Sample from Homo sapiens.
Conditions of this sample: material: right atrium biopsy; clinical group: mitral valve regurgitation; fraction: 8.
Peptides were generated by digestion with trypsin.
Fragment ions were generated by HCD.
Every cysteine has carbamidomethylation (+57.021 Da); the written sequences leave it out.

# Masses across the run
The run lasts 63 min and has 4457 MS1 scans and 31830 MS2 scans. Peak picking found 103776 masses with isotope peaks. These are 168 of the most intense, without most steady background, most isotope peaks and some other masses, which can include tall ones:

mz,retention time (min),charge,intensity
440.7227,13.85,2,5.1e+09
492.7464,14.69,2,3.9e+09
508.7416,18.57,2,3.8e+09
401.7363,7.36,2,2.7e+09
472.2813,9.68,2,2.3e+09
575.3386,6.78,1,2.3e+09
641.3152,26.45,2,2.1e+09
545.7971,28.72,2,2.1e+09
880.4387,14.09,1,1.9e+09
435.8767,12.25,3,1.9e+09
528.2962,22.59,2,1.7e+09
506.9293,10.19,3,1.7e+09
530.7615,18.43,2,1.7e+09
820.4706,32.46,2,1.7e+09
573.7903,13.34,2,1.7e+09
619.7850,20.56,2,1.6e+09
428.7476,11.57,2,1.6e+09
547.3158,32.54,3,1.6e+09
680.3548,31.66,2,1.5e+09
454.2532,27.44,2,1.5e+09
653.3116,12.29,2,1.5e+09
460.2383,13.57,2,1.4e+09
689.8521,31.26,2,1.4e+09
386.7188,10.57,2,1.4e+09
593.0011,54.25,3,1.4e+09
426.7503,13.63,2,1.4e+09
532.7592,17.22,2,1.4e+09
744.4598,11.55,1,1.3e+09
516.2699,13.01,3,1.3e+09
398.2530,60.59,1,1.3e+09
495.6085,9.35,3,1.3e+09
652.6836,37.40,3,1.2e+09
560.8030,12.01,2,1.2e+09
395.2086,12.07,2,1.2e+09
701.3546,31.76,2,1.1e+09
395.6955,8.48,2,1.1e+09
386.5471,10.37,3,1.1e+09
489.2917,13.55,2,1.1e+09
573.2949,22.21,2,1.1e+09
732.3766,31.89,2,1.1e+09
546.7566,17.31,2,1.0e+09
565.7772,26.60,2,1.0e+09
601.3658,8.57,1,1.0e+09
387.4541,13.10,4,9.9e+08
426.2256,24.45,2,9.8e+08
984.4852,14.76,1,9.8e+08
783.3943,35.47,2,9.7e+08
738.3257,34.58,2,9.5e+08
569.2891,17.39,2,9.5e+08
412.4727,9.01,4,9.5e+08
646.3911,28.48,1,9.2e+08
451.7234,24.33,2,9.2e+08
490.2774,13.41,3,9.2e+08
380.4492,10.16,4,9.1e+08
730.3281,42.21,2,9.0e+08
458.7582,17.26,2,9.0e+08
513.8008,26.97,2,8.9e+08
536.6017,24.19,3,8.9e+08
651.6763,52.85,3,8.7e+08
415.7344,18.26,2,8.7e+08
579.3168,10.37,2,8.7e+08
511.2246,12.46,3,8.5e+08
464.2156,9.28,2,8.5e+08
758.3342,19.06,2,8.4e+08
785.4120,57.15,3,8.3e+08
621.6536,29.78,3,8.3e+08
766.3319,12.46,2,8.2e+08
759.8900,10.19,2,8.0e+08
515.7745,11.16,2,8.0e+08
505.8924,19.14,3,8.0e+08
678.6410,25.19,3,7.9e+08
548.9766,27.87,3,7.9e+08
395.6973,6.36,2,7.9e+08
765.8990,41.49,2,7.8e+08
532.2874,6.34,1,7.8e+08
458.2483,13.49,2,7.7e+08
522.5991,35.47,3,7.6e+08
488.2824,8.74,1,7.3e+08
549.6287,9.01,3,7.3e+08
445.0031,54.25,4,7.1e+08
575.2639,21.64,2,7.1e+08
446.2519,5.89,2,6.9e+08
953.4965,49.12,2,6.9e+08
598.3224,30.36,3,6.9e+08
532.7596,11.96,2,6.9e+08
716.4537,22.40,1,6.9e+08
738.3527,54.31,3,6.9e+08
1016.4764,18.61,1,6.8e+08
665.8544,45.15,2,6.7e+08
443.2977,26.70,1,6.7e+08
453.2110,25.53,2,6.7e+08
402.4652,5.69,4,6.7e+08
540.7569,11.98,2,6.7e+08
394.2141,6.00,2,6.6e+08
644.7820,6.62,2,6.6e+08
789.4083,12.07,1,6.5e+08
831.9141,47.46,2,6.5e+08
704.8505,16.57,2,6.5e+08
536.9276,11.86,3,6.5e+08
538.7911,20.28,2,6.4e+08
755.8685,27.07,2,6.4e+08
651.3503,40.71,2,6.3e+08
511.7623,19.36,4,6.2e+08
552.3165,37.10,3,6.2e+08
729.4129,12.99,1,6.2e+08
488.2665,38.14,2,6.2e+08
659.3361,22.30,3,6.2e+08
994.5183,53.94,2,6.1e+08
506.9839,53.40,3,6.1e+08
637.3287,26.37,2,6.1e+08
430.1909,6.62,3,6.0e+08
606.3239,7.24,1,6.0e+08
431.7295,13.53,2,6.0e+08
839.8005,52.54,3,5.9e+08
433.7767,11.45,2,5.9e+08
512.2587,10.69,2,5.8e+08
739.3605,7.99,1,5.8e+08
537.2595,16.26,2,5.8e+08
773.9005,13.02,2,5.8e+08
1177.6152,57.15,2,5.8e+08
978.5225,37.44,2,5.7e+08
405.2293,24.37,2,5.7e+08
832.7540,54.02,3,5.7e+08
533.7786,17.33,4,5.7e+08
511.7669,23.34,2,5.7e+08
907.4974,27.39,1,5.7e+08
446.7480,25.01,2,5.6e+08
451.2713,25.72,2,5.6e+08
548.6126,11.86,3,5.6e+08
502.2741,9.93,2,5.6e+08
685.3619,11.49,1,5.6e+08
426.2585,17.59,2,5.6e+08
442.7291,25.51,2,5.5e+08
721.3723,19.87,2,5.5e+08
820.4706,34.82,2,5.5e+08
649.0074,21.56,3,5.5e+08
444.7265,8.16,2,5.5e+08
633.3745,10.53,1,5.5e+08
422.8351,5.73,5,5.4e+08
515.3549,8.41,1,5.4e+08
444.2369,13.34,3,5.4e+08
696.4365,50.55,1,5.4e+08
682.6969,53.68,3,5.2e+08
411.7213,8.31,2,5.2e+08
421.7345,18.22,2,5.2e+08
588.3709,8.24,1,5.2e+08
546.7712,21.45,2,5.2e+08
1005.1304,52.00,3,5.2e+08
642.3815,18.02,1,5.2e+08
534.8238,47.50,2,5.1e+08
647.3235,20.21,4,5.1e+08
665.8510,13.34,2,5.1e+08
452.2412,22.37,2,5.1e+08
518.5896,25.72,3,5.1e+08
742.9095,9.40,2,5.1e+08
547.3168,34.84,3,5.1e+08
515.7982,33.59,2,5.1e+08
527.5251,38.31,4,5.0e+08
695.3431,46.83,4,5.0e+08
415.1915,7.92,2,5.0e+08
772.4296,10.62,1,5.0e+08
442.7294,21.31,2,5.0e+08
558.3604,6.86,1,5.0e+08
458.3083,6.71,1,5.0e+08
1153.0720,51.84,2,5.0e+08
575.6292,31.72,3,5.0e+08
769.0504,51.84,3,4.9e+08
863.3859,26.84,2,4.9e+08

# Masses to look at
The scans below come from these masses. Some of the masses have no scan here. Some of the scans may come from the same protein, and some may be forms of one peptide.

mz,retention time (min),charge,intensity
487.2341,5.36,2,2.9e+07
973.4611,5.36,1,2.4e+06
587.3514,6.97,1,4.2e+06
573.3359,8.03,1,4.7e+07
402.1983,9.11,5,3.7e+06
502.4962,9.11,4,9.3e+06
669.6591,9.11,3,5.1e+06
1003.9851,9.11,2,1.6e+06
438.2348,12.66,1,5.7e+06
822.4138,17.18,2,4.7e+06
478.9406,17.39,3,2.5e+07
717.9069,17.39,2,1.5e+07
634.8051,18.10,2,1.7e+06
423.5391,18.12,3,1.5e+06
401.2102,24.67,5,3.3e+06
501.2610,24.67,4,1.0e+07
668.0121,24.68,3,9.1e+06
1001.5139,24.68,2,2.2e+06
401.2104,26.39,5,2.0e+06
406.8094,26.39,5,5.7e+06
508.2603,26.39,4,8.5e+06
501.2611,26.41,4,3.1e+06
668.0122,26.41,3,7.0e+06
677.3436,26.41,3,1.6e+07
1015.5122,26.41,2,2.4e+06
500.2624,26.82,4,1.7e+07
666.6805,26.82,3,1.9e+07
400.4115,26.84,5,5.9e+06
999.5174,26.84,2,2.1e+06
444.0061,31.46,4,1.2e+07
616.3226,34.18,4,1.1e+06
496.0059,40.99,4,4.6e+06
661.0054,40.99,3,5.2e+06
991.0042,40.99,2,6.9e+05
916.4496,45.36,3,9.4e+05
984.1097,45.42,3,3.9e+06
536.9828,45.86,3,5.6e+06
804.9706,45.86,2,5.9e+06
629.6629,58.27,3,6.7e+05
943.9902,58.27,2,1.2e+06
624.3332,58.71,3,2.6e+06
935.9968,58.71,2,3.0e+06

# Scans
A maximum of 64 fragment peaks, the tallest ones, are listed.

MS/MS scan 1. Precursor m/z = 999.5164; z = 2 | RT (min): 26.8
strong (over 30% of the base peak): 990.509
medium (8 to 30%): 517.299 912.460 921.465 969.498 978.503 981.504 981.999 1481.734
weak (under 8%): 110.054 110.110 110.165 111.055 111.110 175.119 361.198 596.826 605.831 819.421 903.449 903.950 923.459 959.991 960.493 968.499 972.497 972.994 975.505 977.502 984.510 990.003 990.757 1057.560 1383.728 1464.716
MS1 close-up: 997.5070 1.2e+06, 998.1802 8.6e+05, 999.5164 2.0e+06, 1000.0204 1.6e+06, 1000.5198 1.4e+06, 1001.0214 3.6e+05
Plausible peptides:
#1 QLSSGVSEIRHTADRWR (confidence 90%)
Protein: Heat shock protein beta-1 (HSPB1, P04792)
Interpreted peaks: y1 (175.119) | y2 (361.198) | y3 (517.299) | y9++ (605.831) | b10 (1057.560) | b14 (1481.734) | b15++ (819.421) | b16++ (912.460) | y7-H2O (923.459) | y9-H2O++ (596.826) | b14-NH3 (1464.716) | b16-H2O++ (903.449) | b16-NH3++ (903.950) | precursor-H2O++ (990.509)

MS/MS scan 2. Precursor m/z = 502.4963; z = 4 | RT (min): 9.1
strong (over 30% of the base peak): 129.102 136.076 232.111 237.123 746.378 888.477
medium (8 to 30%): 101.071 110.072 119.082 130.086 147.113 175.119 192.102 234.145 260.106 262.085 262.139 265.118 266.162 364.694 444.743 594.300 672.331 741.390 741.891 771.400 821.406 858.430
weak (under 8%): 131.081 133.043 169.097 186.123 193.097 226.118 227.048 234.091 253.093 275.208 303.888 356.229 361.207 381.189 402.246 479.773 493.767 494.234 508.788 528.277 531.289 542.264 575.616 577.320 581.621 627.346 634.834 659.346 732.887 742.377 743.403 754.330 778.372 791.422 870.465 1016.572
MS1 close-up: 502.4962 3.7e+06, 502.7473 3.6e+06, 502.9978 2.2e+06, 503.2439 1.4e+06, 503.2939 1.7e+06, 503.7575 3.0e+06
Plausible peptides:
#1 TYTCNVDHKPSNTKVDK (confidence 99%)
Protein: Immunoglobulin heavy constant gamma 2 (IGHG2, P01859) (or a close relative)
Interpreted peaks: y1 (147.113) | y2 (262.139) | y3 (361.207) | y7 (791.422) | y8 (888.477) | y8++ (444.743) | y9 (1016.572) | y9++ (508.788) | y10++ (577.320) | y11++ (634.834) | y13++ (741.390) | y14++ (821.406) | y15+++ (581.621) | b2 (265.118) | y1-H2O (129.102) | y1-NH3 (130.086) | y8-H2O (870.465) | a2 (237.123) | TC-CO internal (234.091) | DH internal (253.093) | TC internal (262.085) | HK internal (266.162) | DHK internal (381.189) | PSNTK internal (528.277) | PSNTKV internal (627.346) | immonium H (110.072) | immonium C(cam) (133.043) | immonium Y (136.076) | y13++ isotope (741.891)

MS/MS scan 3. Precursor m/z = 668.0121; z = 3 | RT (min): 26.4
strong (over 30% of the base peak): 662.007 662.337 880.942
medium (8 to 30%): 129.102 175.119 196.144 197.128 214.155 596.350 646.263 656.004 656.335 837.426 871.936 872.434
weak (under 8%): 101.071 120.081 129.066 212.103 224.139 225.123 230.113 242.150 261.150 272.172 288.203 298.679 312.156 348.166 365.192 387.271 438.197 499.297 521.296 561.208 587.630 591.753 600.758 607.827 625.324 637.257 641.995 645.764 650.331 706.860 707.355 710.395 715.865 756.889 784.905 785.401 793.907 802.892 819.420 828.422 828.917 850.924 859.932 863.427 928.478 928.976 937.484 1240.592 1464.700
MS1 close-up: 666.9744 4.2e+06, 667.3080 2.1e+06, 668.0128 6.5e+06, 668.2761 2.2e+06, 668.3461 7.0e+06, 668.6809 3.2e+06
Against scan 1, this peptide measures about 4.00 Da heavier. Recurring here: that scan's b15++ and y1. Shifted by that mass, divided by the ion's charge: scan 1's y2 to 365.192, y3 to 521.296, y9++ to 607.827.
Plausible peptides:
#1 QLSSGVSEIRHTADRW(kyn)R (confidence 90%)
Protein: Heat shock protein beta-1 (HSPB1, P04792)
Interpreted peaks: y1 (175.119) | y2 (365.192) | y3 (521.296) | y3++ (261.150) | y5 (707.355) | y9++ (607.827) | y11++ (715.865) | y13++ (793.907) | y14++ (837.426) | y15++ (880.942) | y15+++ (587.630) | y16++ (937.484) | y16+++ (625.324) | b2 (242.150) | b15++ (819.420) | y2-NH3 (348.166) | y11-H2O++ (706.860) | y12-NH3++ (756.889) | y13-H2O++ (784.905) | y13-NH3++ (785.401) | y14-H2O++ (828.422) | y14-NH3++ (828.917) | y15-H2O++ (871.936) | y15-NH3++ (872.434) | y16-H2O++ (928.478) | y16-NH3++ (928.976) | b2-H2O (224.139) | b2-NH3 (225.123) | b3-NH3 (312.156) | b14-NH3 (1464.700) | a1 (101.071) | a2 (214.155) | precursor-H2O+++ (662.007) | precursor-NH3+++ (662.337)

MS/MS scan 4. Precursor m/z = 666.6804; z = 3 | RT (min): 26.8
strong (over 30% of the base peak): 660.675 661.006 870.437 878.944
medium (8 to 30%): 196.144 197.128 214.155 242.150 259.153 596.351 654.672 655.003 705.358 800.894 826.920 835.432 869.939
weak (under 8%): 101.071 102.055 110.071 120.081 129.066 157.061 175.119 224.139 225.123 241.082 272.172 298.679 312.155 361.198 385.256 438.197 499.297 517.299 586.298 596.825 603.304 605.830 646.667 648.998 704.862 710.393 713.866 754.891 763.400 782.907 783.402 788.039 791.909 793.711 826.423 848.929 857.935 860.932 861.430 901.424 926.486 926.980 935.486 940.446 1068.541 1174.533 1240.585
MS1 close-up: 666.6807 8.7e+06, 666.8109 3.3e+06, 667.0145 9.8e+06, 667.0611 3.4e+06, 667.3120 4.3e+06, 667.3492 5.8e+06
Same neutral mass as scan 1, at another charge and at about the same time. The peaks in common include that scan's y1, y2, y3 and y9++.
Plausible peptides:
#1 QLSSGVSEIRHTADRWR (confidence 99%)
Protein: Heat shock protein beta-1 (HSPB1, P04792)
Interpreted peaks: y1 (175.119) | y2 (361.198) | y3 (517.299) | y3++ (259.153) | y9++ (605.830) | y11++ (713.866) | y12++ (763.400) | y13++ (791.909) | y14++ (835.432) | y15++ (878.944) | y15+++ (586.298) | y16++ (935.486) | b2 (242.150) | y9-H2O++ (596.825) | y11-H2O++ (704.862) | y11-NH3++ (705.358) | y12-NH3++ (754.891) | y13-H2O++ (782.907) | y13-NH3++ (783.402) | y14-H2O++ (826.423) | y14-NH3++ (826.920) | y15-H2O++ (869.939) | y15-NH3++ (870.437) | y16-H2O++ (926.486) | y16-NH3++ (926.980) | b2-H2O (224.139) | b2-NH3 (225.123) | b3-NH3 (312.155) | a1 (101.071) | a2 (214.155) | precursor-H2O+++ (660.675) | precursor-NH3+++ (661.006) | immonium E (102.055) | immonium H (110.071)

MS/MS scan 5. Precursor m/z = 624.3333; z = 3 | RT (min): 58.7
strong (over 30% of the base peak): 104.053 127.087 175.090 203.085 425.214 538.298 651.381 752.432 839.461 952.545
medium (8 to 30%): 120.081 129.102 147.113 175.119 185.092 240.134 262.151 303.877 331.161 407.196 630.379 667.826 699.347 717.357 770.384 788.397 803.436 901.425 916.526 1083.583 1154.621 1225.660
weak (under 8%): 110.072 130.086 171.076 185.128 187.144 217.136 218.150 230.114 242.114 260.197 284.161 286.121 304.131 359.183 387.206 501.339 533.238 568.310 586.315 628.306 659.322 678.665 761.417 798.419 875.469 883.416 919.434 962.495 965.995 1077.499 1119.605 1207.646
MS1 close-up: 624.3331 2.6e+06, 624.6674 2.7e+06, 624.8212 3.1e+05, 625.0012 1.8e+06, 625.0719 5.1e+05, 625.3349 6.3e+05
Plausible peptides:
#1 AMTTGAIAAMLSTILYSR (confidence 99%)
Protein: Proteasome subunit beta type-1 (PSMB1, P20618)
Interpreted peaks: y1 (175.119) | y2 (262.151) | y3 (425.214) | y4 (538.298) | y5 (651.381) | y6 (752.432) | y7 (839.461) | y8 (952.545) | y9 (1083.583) | y10 (1154.621) | y11 (1225.660) | b2 (203.085) | b3 (304.131) | b6 (533.238) | b8 (717.357) | b9 (788.397) | b10 (919.434) | y11-H2O (1207.646) | b3-H2O (286.121) | b7-H2O (628.306) | b8-H2O (699.347) | b9-H2O (770.384) | b10-H2O (901.425) | a2 (175.090) | AI internal (185.128) | TGA internal (230.114) | TTGA internal (331.161) | IAAM internal (387.206) | immonium M (104.053)
Probable co-eluting peptide: EKSEFKLELDDVTSNMEQIIK/4 at m/z 624.82, with y1 (147.113) | y2 (260.197) | y4 (501.339) | y5 (630.379) | y6 (761.417) | y7 (875.469) | y8 (962.495)

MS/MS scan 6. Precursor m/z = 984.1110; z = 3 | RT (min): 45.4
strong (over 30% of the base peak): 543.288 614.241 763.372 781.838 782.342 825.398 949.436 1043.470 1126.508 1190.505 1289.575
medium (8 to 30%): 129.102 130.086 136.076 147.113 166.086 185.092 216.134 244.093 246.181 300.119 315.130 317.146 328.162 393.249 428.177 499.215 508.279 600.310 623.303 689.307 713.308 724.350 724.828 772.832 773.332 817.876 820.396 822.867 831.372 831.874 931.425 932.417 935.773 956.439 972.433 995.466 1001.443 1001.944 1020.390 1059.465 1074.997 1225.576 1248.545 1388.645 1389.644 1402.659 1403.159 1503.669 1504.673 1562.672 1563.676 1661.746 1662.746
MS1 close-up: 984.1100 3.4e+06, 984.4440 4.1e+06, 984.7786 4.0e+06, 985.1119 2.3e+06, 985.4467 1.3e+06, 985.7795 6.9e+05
Plausible peptides:
#1 SKGGNVGYGEPSDQADVVM(ox)SMTTDDFVK (confidence 70%)
#2 SKGGNVGYGEPSDQADVVMSM(ox)TTDDFVK (confidence 30%)
Protein: Hydroxysteroid dehydrogenase-like protein 2 (HSDL2, Q6YN16)
Interpreted peaks (first sequence): y1 (147.113) | y2 (246.181) | y3 (393.249) | y4 (508.279) | y5 (623.303) | y6 (724.350) | y7 (825.398) | y8 (956.439) | y9 (1043.470) | y10 (1190.505) | y11 (1289.575) | y12 (1388.645) | y13 (1503.669) | y18++ (1001.443) | b2 (216.134) | b6 (543.288) | b7 (600.310) | b8 (763.372) | b9 (820.396) | b10 (949.436) | b13 (1248.545) | b16 (1562.672) | b16++ (781.838) | b17 (1661.746) | b17++ (831.372) | y1-H2O (129.102) | y1-NH3 (130.086) | y10-CH4SO (1126.508) | y11-CH4SO (1225.576) | b10-H2O (931.425) | b10-NH3 (932.417) | b16-H2O++ (772.832) | b16-NH3++ (773.332) | b17-NH3++ (822.867) | PS internal (185.092) | DQ internal (244.093) | PSD internal (300.119) | DQA internal (315.130) | GGNV internal (328.162) | PSDQ internal (428.177) | PSDQA internal (499.215) | PSDQAD internal (614.241) | immonium Y (136.076) | b16++ isotope (782.342) | b17++ isotope (831.874) | y18++ isotope (1001.944) | y12 isotope (1389.644) | y13 isotope (1504.673) | b16 isotope (1563.676) | b17 isotope (1662.746)

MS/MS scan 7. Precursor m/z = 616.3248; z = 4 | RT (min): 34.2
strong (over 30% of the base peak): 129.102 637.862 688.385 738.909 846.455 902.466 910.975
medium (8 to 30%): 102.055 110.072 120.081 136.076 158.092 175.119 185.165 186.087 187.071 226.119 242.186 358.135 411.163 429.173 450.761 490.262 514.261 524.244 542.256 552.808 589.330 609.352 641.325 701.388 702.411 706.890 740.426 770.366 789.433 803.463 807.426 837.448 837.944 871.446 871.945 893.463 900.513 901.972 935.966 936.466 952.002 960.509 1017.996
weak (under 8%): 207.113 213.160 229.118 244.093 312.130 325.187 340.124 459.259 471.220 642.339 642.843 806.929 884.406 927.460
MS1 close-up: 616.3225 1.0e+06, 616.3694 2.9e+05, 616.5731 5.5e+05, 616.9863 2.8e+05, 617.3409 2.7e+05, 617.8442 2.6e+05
Plausible peptides:
#1 AN(deam)GGGALVENTTTGISRDTQTLKR as its M+1 isotope (confidence 90%)
Protein: N-acetyltaurine hydrolase (PTER, Q96BW5)
Interpreted peaks: y1 (175.119) | y9++ (552.808) | y10++ (609.352) | y11++ (637.862) | y12++ (688.385) | y12+++ (459.259) | y13++ (738.909) | y14++ (789.433) | y15++ (846.455) | y16++ (910.975) | y17++ (960.509) | b2 (187.071) | b3 (244.093) | b5 (358.135) | b6 (429.173) | b7 (542.256) | b8 (641.325) | b9 (770.366) | b10 (884.406) | y1-NH3 (158.092) | y15-H2O++ (837.448) | y15-NH3++ (837.944) | y16-H2O++ (901.972) | y16-NH3++ (902.466) | y17-NH3++ (952.002) | b5-H2O (340.124) | b6-H2O (411.163) | b7-H2O (524.244) | a7 (514.261) | LV-CO internal (185.165) | GGA internal (186.087) | LV internal (213.160) | VE internal (229.118) | LK internal (242.186) | immonium E (102.055)

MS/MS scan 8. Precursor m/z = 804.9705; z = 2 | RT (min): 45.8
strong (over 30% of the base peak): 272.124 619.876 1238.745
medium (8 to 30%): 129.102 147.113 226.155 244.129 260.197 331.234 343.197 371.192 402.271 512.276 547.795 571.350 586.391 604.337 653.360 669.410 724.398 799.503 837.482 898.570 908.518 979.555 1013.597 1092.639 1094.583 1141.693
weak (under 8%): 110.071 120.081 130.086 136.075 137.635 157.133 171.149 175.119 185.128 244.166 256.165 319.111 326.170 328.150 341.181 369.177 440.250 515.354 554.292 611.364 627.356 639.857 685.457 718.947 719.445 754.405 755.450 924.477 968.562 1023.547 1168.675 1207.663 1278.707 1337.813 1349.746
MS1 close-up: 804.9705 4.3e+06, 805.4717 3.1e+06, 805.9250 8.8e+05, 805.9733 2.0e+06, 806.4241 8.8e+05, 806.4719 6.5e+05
Plausible peptides:
#1 GDVVPKDVNVAIAAIK (confidence 99%)
Protein: Tubulin alpha-8 chain (TUBA8, Q9NY65)
Interpreted peaks: y1 (147.113) | y2 (260.197) | y3 (331.234) | y4 (402.271) | y5 (515.354) | y6 (586.391) | y7 (685.457) | y8 (799.503) | y9 (898.570) | y10 (1013.597) | y11 (1141.693) | y11++ (571.350) | y12 (1238.745) | y12++ (619.876) | y13 (1337.813) | y13++ (669.410) | y14++ (718.947) | b3 (272.124) | b4 (371.192) | b9 (924.477) | b10 (1023.547) | b10++ (512.276) | b11 (1094.583) | b11++ (547.795) | b12 (1207.663) | b12++ (604.337) | b13 (1278.707) | b13++ (639.857) | b14 (1349.746) | y1-H2O (129.102) | y1-NH3 (130.086) | y12-NH3++ (611.364) | a3 (244.129) | a4 (343.197) | AI-CO internal (157.133) | AI internal (185.128) | PK internal (226.155) | AIA internal (256.165) | PKD internal (341.181) | VPKD internal (440.250) | PKDVN internal (554.292) | PKDVNV internal (653.360) | y14++ isotope (719.445)

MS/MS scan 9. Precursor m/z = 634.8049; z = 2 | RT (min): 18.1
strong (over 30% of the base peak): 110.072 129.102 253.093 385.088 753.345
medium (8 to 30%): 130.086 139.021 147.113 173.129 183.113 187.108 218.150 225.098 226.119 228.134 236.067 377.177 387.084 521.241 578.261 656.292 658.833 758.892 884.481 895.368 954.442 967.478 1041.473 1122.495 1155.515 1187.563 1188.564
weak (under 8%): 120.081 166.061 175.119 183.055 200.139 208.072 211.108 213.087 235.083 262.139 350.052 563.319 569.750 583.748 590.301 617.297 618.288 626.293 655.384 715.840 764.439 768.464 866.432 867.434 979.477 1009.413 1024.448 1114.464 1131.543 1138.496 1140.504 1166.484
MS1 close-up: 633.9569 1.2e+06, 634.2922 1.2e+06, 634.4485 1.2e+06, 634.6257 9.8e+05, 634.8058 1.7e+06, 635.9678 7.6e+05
Plausible peptides:
#1 LNSGNRW(diox)FDK (confidence 85%)
#2 something unlisted (confidence 15%)
Protein: Carnitine O-acetyltransferase (CRAT, P43155)
Interpreted peaks: y1 (147.113) | y2 (262.139) | y7 (954.442) | y8 (1041.473) | y8++ (521.241) | y9 (1155.515) | y9++ (578.261) | b2 (228.134) | b9 (1122.495) | y1-H2O (129.102) | y1-NH3 (130.086) | y8-NH3 (1024.448) | y9-NH3 (1138.496) | y9-NH3++ (569.750) | b2-NH3 (211.108) | a2 (200.139) | precursor-NH3++ (626.293) | immonium F (120.081)

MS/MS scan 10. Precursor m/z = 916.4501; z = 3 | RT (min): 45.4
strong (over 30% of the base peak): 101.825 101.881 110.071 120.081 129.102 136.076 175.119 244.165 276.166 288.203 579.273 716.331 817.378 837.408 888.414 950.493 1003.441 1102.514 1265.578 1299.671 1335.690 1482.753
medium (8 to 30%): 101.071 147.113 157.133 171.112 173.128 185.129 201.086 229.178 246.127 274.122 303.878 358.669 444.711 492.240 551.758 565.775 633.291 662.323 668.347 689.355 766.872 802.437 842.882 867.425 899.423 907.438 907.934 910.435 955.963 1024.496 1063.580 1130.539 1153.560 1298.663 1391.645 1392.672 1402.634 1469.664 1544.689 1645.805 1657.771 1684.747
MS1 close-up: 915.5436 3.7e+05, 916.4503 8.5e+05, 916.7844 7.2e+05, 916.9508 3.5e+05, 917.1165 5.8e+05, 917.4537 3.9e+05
Plausible peptides:
#1 LAEETGVHIISGAGFYVDATHSSETR (confidence 99%)
Protein: N-acetyltaurine hydrolase (PTER, Q96BW5)
Interpreted peaks: y1 (175.119) | y2 (276.166) | y4 (492.240) | y5 (579.273) | y6 (716.331) | y6++ (358.669) | y7 (817.378) | y8 (888.414) | y8++ (444.711) | y9 (1003.441) | y10 (1102.514) | y10++ (551.758) | y11 (1265.578) | y11++ (633.291) | y13 (1469.664) | y16 (1684.747) | y16++ (842.882) | y17++ (899.423) | y18++ (955.963) | y19++ (1024.496) | b2 (185.129) | b8 (837.408) | b9 (950.493) | b10 (1063.580) | b14 (1335.690) | b14++ (668.347) | b15 (1482.753) | b16 (1645.805) | a2 (157.133) | precursor-H2O+++ (910.435) | AE internal (201.086) | immonium H (110.071) | immonium F (120.081) | immonium Y (136.076)

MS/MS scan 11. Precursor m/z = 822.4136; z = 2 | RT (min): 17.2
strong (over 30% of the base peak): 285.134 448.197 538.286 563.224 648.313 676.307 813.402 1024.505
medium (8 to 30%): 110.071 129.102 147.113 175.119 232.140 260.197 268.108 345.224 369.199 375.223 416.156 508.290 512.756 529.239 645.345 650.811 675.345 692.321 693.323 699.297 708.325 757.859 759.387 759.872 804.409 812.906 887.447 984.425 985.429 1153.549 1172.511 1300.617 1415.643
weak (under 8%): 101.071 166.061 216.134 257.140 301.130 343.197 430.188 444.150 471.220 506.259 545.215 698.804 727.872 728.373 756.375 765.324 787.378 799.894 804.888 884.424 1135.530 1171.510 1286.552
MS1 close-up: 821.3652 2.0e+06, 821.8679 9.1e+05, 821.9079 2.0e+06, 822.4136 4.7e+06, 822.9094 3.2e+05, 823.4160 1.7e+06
Plausible peptides:
#1 KVDFEHQNHYGIR as its M+1 isotope (confidence 99%)
Protein: Cadherin-19 (CDH19, Q9H159)
Interpreted peaks: y1 (175.119) | y3 (345.224) | y4 (508.290) | y5 (645.345) | y6 (759.387) | y7 (887.447) | y8 (1024.505) | y8++ (512.756) | y9 (1153.549) | y10 (1300.617) | y10++ (650.811) | y11 (1415.643) | y11++ (708.325) | y12++ (757.859) | b3 (343.197) | b7 (884.424) | b9 (1135.530) | precursor-H2O++ (812.906) | immonium Q (101.071) | immonium H (110.071) | precursor-H2O++ isotope (813.402)

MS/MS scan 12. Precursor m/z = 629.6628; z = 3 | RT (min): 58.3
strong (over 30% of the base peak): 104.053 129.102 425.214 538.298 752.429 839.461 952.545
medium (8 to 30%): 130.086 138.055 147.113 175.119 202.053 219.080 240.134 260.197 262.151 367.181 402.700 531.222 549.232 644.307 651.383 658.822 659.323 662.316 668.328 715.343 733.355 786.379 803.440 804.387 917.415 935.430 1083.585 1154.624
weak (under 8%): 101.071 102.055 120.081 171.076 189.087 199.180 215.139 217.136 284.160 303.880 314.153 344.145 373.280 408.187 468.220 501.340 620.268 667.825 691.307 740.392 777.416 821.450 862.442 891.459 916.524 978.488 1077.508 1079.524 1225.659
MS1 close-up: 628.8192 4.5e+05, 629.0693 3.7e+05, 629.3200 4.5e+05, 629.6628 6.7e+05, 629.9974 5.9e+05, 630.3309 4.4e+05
Against scan 5, the neutral mass is about 15.99 Da heavier. The peaks in common include that scan's y4, y5, y6, y7, y8, y9, y10 and y11. Shifted by that mass: that scan's b2 to 219.080, b6 to 549.232, b8 to 733.355, b9 to 804.387, b10 to 935.430.
Plausible peptides:
#1 AM(ox)TTGAIAAMLSTILYSR (confidence 99%)
Protein: Proteasome subunit beta type-1 (PSMB1, P20618)
Interpreted peaks: y1 (175.119) | y2 (262.151) | y3 (425.214) | y4 (538.298) | y5 (651.383) | y6 (752.429) | y7 (839.461) | y8 (952.545) | y9 (1083.585) | y10 (1154.624) | y11 (1225.659) | b2 (219.080) | b6 (549.232) | b7 (662.316) | b8 (733.355) | b9 (804.387) | b10 (935.430) | y3-NH3 (408.187) | y7-H2O (821.450) | b6-H2O (531.222) | b7-H2O (644.307) | b8-H2O (715.343) | b9-CH4SO (740.392) | b9-H2O (786.379) | b10-H2O (917.415) | ST-H2O internal (171.076) | ST internal (189.087) | TI internal (215.139) | immonium M (104.053)
Probable co-eluting peptide: EKSEFKLELDDVTSNM(ox)EQIIK/4 at m/z 628.82, with y1 (147.113) | y2 (260.197) | y3 (373.280) | y4 (501.340) | y6 (777.416) | y7 (891.459) | y8 (978.488)

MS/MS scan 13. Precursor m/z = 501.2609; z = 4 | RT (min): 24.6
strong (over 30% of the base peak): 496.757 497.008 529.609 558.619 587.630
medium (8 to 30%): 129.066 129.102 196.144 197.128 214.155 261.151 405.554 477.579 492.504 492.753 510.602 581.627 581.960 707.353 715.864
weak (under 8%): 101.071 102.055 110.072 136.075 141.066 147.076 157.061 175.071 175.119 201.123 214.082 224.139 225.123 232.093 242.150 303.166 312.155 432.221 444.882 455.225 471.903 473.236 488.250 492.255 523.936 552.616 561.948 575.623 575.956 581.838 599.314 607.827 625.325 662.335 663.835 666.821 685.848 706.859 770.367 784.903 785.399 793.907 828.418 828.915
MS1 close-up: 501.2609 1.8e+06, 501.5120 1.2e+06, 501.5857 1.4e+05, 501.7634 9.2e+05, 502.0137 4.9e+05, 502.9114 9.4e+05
The same neutral mass as scan 3, at another charge, but 2 min earlier. The peaks in common include that scan's y1, y3++, y5, y9++, y11++, y13++, y15+++ and y16+++.
Plausible peptides:
#1 QLSSGVSEIRHTADRW(kyn)R (confidence 85%)
#2 something unlisted (confidence 15%)
Protein: Heat shock protein beta-1 (HSPB1, P04792)
Interpreted peaks: y1 (175.119) | y3++ (261.151) | y5 (707.353) | y9++ (607.827) | y9+++ (405.554) | y11++ (715.864) | y11+++ (477.579) | y12+++ (510.602) | y13++ (793.907) | y13+++ (529.609) | y14+++ (558.619) | y15+++ (587.630) | y16+++ (625.325) | b2 (242.150) | b5 (473.236) | y9-NH3++ (599.314) | y10-NH3++ (663.835) | y11-H2O++ (706.859) | y13-H2O++ (784.903) | y13-NH3++ (785.399) | y14-H2O++ (828.418) | y14-NH3++ (828.915) | b2-H2O (224.139) | b2-NH3 (225.123) | b3-NH3 (312.155) | b5-H2O (455.225) | b8-H2O (770.367) | a1 (101.071) | a2 (214.155) | precursor-H2O++++ (496.757) | precursor-NH3++++ (497.008) | SS-CO internal (147.076) | SS-H2O internal (157.061) | SS internal (175.071) | LS internal (201.123) | SSG-H2O internal (214.082) | SSG internal (232.093) | immonium E (102.055) | immonium H (110.072)

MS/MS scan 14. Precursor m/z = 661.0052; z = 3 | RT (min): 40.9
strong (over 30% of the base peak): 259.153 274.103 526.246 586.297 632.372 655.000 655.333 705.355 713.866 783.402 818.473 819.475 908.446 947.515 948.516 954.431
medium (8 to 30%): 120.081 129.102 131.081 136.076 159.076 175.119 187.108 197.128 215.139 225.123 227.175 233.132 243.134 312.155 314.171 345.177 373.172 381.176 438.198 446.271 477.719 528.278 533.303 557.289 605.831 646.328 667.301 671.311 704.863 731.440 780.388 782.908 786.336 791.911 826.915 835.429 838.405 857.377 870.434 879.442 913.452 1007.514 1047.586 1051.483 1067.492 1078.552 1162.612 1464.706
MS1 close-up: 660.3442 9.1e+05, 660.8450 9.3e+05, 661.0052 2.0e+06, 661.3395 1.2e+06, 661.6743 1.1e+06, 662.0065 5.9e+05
Against scan 1, this peptide measures about 17.02 Da lighter. Recurring here: that scan's y1 and y9++. Moved by the same mass: scan 1's b14 to 1464.706.
Plausible peptides:
#1 (pyro)-QLSSGVSEIRHTADRWR (confidence 90%)
Protein: Heat shock protein beta-1 (HSPB1, P04792)
Interpreted peaks: y1 (175.119) | y3++ (259.153) | y9++ (605.831) | y11++ (713.866) | y13++ (791.911) | y14++ (835.429) | y14+++ (557.289) | y15+++ (586.297) | b2 (225.123) | b3 (312.155) | b14 (1464.706) | y11-H2O++ (704.863) | y11-NH3++ (705.355) | y13-H2O++ (782.908) | y13-NH3++ (783.402) | y14-NH3++ (826.915) | y15-NH3++ (870.434) | b4-H2O (381.176) | b5-H2O (438.198) | a2 (197.128) | precursor-H2O+++ (655.000) | precursor-NH3+++ (655.333) | LSSG internal (345.177) | GVSE internal (373.172)
Probable co-eluting peptide: ELAVQIYEEAR/2 at m/z 660.84, with b2 (243.134) | b3 (314.171) | y5 (667.301) | y6 (780.388) | y7 (908.446) | y8 (1007.514) | y9 (1078.552)

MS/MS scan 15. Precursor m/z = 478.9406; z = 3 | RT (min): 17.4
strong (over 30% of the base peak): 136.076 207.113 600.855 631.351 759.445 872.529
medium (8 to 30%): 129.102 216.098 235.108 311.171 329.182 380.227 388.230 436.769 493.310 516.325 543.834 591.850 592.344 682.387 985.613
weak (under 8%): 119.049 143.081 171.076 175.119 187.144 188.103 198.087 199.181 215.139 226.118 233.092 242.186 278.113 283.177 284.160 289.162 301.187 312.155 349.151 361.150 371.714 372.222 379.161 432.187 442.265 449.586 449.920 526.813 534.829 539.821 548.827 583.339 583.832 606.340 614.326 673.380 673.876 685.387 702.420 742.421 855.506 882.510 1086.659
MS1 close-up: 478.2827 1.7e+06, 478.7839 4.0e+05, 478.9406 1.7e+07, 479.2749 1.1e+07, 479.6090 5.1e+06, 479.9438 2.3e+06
Plausible peptides:
#1 AYNTLIKDKVNR (confidence 99%)
Protein: Carnitine O-acetyltransferase (CRAT, P43155)
Interpreted peaks: y1 (175.119) | y2 (289.162) | y3 (388.230) | y4 (516.325) | y5 (631.351) | y6 (759.445) | y6++ (380.227) | y7 (872.529) | y7++ (436.769) | y8 (985.613) | y8++ (493.310) | y9 (1086.659) | y9++ (543.834) | y10++ (600.855) | y11++ (682.387) | b2 (235.108) | b3 (349.151) | y5-NH3 (614.326) | y6-NH3 (742.421) | y6-NH3++ (371.714) | y7-NH3 (855.506) | y9-H2O++ (534.829) | y10-H2O++ (591.850) | y10-NH3++ (592.344) | y11-H2O++ (673.380) | y11-NH3++ (673.876) | b4-H2O (432.187) | a2 (207.113) | TL-CO internal (187.144) | NT-CO internal (188.103) | NT-H2O internal (198.087) | TL internal (215.139) | NT internal (216.098) | IK internal (242.186) | YN internal (278.113) | NTL-H2O internal (311.171) | NTL internal (329.182) | YNT-H2O internal (361.150) | KDK internal (372.222) | YNT internal (379.161) | NTLI internal (442.265) | immonium Y (136.076)

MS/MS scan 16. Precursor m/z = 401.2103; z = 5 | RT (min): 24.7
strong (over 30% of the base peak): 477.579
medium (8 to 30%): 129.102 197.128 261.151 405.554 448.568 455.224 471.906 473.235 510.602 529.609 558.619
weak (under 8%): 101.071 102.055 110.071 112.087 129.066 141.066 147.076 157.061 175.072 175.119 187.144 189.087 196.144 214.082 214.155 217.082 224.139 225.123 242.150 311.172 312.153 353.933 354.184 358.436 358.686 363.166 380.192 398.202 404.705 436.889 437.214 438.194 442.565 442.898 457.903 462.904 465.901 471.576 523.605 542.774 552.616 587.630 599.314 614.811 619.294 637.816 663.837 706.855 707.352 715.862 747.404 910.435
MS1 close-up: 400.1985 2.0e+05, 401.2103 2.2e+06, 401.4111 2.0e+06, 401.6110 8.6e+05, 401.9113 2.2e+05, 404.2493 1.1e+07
Same neutral mass as scan 13, in a different charge state and at about the same time. Recurring here: scan 13's y5, y9+++, y11++, y11+++, y12+++, y13+++, y14+++ and y15+++.
Plausible peptides:
#1 QLSSGVSEIRHTADRW(kyn)R (confidence 85%)
#2 something unlisted (confidence 15%)
Protein: Heat shock protein beta-1 (HSPB1, P04792)
Interpreted peaks: y1 (175.119) | y3++ (261.151) | y5 (707.352) | y5++ (354.184) | y6++ (404.705) | y9+++ (405.554) | y10+++ (448.568) | y11++ (715.862) | y11+++ (477.579) | y12+++ (510.602) | y13+++ (529.609) | y14+++ (558.619) | y15+++ (587.630) | b2 (242.150) | b5 (473.235) | y4-NH3 (619.294) | y8-NH3++ (542.774) | y9-NH3++ (599.314) | y10-NH3++ (663.837) | y11-H2O++ (706.855) | b2-H2O (224.139) | b2-NH3 (225.123) | b3-H2O (311.172) | b3-NH3 (312.153) | b4-H2O (398.202) | b5-H2O (455.224) | a1 (101.071) | a2 (214.155) | SS-CO internal (147.076) | SS-H2O internal (157.061) | SS internal (175.072) | SE-CO internal (189.087) | SE internal (217.082) | immonium E (102.055) | immonium H (110.071) | immonium R-NH3 (112.087)

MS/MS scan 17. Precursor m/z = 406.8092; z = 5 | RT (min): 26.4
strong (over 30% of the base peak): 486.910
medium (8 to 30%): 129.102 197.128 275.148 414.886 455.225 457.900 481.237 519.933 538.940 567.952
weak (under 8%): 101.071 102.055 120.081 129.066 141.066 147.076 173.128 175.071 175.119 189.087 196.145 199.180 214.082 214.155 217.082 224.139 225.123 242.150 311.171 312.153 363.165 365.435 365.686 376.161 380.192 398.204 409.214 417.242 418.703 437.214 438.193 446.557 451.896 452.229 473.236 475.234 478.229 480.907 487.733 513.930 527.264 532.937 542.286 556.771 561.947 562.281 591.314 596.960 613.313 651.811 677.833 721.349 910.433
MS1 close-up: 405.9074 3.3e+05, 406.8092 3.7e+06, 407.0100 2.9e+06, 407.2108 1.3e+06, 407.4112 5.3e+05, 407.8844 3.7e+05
Against scan 4, this peptide measures about 31.99 Da heavier. Shared peaks include scan 4's b2 and y1. Shifted by that mass, divided by the ion's charge: that scan's y3++ to 275.148, y15+++ to 596.960.
Plausible peptides:
#1 QLSSGVSEIRHTADRW(diox)R (confidence 90%)
Protein: Heat shock protein beta-1 (HSPB1, P04792)
Interpreted peaks: y1 (175.119) | y3++ (275.148) | y6++ (418.703) | y9+++ (414.886) | y10+++ (457.900) | y11+++ (486.910) | y12+++ (519.933) | y13+++ (538.940) | y14+++ (567.952) | y15+++ (596.960) | b2 (242.150) | b5 (473.236) | y2-NH3 (376.161) | y7-H2O++ (478.229) | y8-NH3++ (556.771) | y9-NH3++ (613.313) | y10-NH3++ (677.833) | y11-NH3++ (721.349) | b2-H2O (224.139) | b2-NH3 (225.123) | b3-H2O (311.171) | b3-NH3 (312.153) | b4-H2O (398.204) | b5-H2O (455.225) | a1 (101.071) | a2 (214.155) | SS-CO internal (147.076) | SS internal (175.071) | SE-CO internal (189.087) | SE internal (217.082) | immonium E (102.055)

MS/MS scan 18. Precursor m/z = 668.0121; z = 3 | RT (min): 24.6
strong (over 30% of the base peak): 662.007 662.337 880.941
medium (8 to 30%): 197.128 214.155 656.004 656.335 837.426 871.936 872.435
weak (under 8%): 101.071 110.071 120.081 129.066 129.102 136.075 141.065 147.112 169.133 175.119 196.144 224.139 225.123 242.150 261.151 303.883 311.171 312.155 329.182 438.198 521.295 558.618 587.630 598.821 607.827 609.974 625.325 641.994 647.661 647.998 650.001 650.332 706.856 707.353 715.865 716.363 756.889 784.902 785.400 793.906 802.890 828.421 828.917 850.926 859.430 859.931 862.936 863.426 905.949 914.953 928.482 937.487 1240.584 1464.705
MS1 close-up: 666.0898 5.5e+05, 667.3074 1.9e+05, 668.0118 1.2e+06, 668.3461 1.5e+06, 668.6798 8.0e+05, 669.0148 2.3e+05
The same precursor as scan 3, but 2 min earlier. Recurring here: scan 3's y9++, y11++, y13++, y14++, y15++, y15+++, y16++ and y16+++.
Plausible peptides:
#1 QLSSGVSEIRHTADRW(kyn)R (confidence 90%)
Protein: Heat shock protein beta-1 (HSPB1, P04792)
Interpreted peaks: y1 (175.119) | y3 (521.295) | y3++ (261.151) | y5 (707.353) | y9++ (607.827) | y11++ (715.865) | y13++ (793.906) | y14++ (837.426) | y14+++ (558.618) | y15++ (880.941) | y15+++ (587.630) | y16++ (937.487) | y16+++ (625.325) | b2 (242.150) | b3 (329.182) | y9-H2O++ (598.821) | y11-H2O++ (706.856) | y12-NH3++ (756.889) | y13-H2O++ (784.902) | y13-NH3++ (785.400) | y14-H2O++ (828.421) | y14-NH3++ (828.917) | y15-H2O++ (871.936) | y15-NH3++ (872.435) | y16-H2O++ (928.482) | b2-H2O (224.139) | b2-NH3 (225.123) | b3-H2O (311.171) | b3-NH3 (312.155) | b14-NH3 (1464.705) | b16-NH3++ (905.949) | a1 (101.071) | a2 (214.155) | precursor-H2O+++ (662.007) | precursor-NH3+++ (662.337) | immonium H (110.071) | y11++ isotope (716.363)

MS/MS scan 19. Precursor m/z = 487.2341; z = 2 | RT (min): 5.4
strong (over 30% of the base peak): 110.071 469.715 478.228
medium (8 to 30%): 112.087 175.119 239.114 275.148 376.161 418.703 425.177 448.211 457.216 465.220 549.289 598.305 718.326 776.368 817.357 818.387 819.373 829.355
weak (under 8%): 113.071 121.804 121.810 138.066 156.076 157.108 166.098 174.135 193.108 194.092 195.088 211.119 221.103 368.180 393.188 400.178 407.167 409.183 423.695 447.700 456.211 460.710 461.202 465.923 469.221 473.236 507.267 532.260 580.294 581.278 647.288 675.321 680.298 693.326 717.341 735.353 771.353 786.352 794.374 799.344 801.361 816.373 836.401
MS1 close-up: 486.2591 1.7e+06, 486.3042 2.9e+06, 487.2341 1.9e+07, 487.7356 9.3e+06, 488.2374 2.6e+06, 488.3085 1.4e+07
Plausible peptides:
#1 HTADRW(diox)R (confidence 90%)
Protein: Heat shock protein beta-1 (HSPB1, P04792)
Interpreted peaks: y1 (175.119) | y2 (393.188) | y3 (549.289) | y5 (735.353) | y5++ (368.180) | y6 (836.401) | y6++ (418.703) | b2 (239.114) | b4 (425.177) | b5 (581.278) | b6 (799.344) | b6++ (400.178) | y1-H2O (157.108) | y2-NH3 (376.161) | y3-NH3 (532.260) | y4-NH3 (647.288) | y5-H2O (717.341) | y5-NH3 (718.326) | y6-H2O (818.387) | y6-NH3 (819.373) | b2-H2O (221.103) | b4-H2O (407.167) | a2 (211.119) | a6 (771.353) | precursor-H2O++ (478.228) | immonium H (110.071) | immonium R-NH3 (112.087)

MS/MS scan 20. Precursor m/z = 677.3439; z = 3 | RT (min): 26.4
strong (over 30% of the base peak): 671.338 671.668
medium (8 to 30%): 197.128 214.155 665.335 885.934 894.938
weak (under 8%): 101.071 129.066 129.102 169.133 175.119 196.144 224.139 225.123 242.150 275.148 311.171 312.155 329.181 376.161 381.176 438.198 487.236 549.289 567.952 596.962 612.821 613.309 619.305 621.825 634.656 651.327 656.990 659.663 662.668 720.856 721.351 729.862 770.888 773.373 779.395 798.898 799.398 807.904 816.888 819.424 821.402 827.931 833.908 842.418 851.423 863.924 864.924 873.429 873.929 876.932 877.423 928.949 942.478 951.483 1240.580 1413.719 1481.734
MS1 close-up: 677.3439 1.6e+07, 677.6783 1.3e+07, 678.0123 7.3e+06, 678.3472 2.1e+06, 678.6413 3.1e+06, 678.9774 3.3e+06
Same neutral mass as scan 17, at another charge and at about the same time. Recurring here: scan 17's b2, y1, y3++, y14+++ and y15+++.
Plausible peptides:
#1 QLSSGVSEIRHTADRW(diox)R (confidence 90%)
Protein: Heat shock protein beta-1 (HSPB1, P04792)
Interpreted peaks: y1 (175.119) | y3 (549.289) | y3++ (275.148) | y7++ (487.236) | y9++ (621.825) | y11++ (729.862) | y12++ (779.395) | y13++ (807.904) | y14++ (851.423) | y14+++ (567.952) | y15++ (894.938) | y15+++ (596.962) | y16++ (951.483) | y16+++ (634.656) | b2 (242.150) | b3 (329.181) | b14 (1481.734) | b15++ (819.424) | y2-NH3 (376.161) | y9-H2O++ (612.821) | y9-NH3++ (613.309) | y11-H2O++ (720.856) | y11-NH3++ (721.351) | y12-NH3++ (770.888) | y13-H2O++ (798.898) | y13-NH3++ (799.398) | y14-H2O++ (842.418) | y15-H2O++ (885.934) | y16-H2O++ (942.478) | b2-H2O (224.139) | b2-NH3 (225.123) | b3-H2O (311.171) | b3-NH3 (312.155) | a1 (101.071) | a2 (214.155) | precursor-H2O+++ (671.338) | precursor-NH3+++ (671.668)

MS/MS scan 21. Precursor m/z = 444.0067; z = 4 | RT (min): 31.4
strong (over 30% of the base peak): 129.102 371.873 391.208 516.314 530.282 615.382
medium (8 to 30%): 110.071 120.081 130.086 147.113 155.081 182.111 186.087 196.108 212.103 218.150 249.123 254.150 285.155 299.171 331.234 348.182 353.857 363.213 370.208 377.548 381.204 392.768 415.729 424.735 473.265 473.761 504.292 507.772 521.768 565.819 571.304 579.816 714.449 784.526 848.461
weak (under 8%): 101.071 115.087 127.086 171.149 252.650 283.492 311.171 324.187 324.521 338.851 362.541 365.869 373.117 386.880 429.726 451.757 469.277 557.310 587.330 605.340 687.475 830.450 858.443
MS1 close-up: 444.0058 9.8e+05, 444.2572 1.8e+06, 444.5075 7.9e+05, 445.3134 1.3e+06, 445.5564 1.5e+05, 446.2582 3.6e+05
Plausible peptides: no confident match

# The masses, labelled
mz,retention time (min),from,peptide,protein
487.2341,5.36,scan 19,HTADRW(diox)R,HSPB1
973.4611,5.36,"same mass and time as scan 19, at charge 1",HTADRW(diox)R,HSPB1
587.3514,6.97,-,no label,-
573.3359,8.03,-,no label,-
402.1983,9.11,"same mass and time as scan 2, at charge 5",TYTCNVDHKPSNTKVDK,IGHG2 (or a close relative)
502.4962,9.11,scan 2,TYTCNVDHKPSNTKVDK,IGHG2 (or a close relative)
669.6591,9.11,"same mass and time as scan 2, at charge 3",TYTCNVDHKPSNTKVDK,IGHG2 (or a close relative)
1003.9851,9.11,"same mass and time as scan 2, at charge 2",TYTCNVDHKPSNTKVDK,IGHG2 (or a close relative)
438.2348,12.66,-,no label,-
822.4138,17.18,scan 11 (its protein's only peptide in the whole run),KVDFEHQNHYGIR as its M+1 isotope,CDH19 (rests on one peptide)
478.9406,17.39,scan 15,AYNTLIKDKVNR,CRAT
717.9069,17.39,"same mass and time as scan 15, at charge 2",AYNTLIKDKVNR,CRAT
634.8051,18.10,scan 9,LNSGNRW(diox)FDK,CRAT
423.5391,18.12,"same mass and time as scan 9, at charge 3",LNSGNRW(diox)FDK,CRAT
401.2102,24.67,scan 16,QLSSGVSEIRHTADRW(kyn)R,HSPB1
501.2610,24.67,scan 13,QLSSGVSEIRHTADRW(kyn)R,HSPB1
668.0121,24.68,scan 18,QLSSGVSEIRHTADRW(kyn)R,HSPB1
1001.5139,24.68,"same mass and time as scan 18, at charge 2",QLSSGVSEIRHTADRW(kyn)R,HSPB1
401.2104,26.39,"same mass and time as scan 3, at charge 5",QLSSGVSEIRHTADRW(kyn)R,HSPB1
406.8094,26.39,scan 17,QLSSGVSEIRHTADRW(diox)R,HSPB1
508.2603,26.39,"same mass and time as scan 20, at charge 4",QLSSGVSEIRHTADRW(diox)R,HSPB1
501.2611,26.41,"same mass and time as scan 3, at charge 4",QLSSGVSEIRHTADRW(kyn)R,HSPB1
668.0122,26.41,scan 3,QLSSGVSEIRHTADRW(kyn)R,HSPB1
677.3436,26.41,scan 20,QLSSGVSEIRHTADRW(diox)R,HSPB1
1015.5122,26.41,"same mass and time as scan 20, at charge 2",QLSSGVSEIRHTADRW(diox)R,HSPB1
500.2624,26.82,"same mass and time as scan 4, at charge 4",QLSSGVSEIRHTADRWR,HSPB1
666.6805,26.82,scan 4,QLSSGVSEIRHTADRWR,HSPB1
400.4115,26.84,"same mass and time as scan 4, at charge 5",QLSSGVSEIRHTADRWR,HSPB1
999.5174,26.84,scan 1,QLSSGVSEIRHTADRWR,HSPB1
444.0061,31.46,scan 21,no label,-
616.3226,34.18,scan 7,AN(deam)GGGALVENTTTGISRDTQTLKR as its M+1 isotope,PTER
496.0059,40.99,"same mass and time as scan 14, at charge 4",(pyro)-QLSSGVSEIRHTADRWR,HSPB1
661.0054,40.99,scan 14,(pyro)-QLSSGVSEIRHTADRWR,HSPB1
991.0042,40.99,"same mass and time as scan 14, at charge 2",(pyro)-QLSSGVSEIRHTADRWR,HSPB1
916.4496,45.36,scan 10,LAEETGVHIISGAGFYVDATHSSETR,PTER
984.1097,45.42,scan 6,SKGGNVGYGEPSDQADVVM(ox)SMTTDDFVK (site uncertain),HSDL2
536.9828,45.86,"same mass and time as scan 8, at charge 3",GDVVPKDVNVAIAAIK,TUBA8
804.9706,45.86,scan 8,GDVVPKDVNVAIAAIK,TUBA8
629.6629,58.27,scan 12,AM(ox)TTGAIAAMLSTILYSR,PSMB1
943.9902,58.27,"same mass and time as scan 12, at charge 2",AM(ox)TTGAIAAMLSTILYSR,PSMB1
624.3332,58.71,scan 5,AMTTGAIAAMLSTILYSR,PSMB1
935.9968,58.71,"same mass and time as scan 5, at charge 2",AMTTGAIAAMLSTILYSR,PSMB1

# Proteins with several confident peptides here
- Scans 1, 3, 4, 13, 14, 16, 17, 18, 19 and 20: 2 peptides of Heat shock protein beta-1 (HSPB1, P04792). These scans cover residues 80-96 of its 205 residues.
- Scans 7 and 10: 2 peptides of N-acetyltaurine hydrolase (PTER, Q96BW5). These scans cover residues 89-138 of its 349 residues.
- Scans 9 and 15: 2 peptides of Carnitine O-acetyltransferase (CRAT, P43155). These scans cover residues 262-273 and 316-325 of its 626 residues.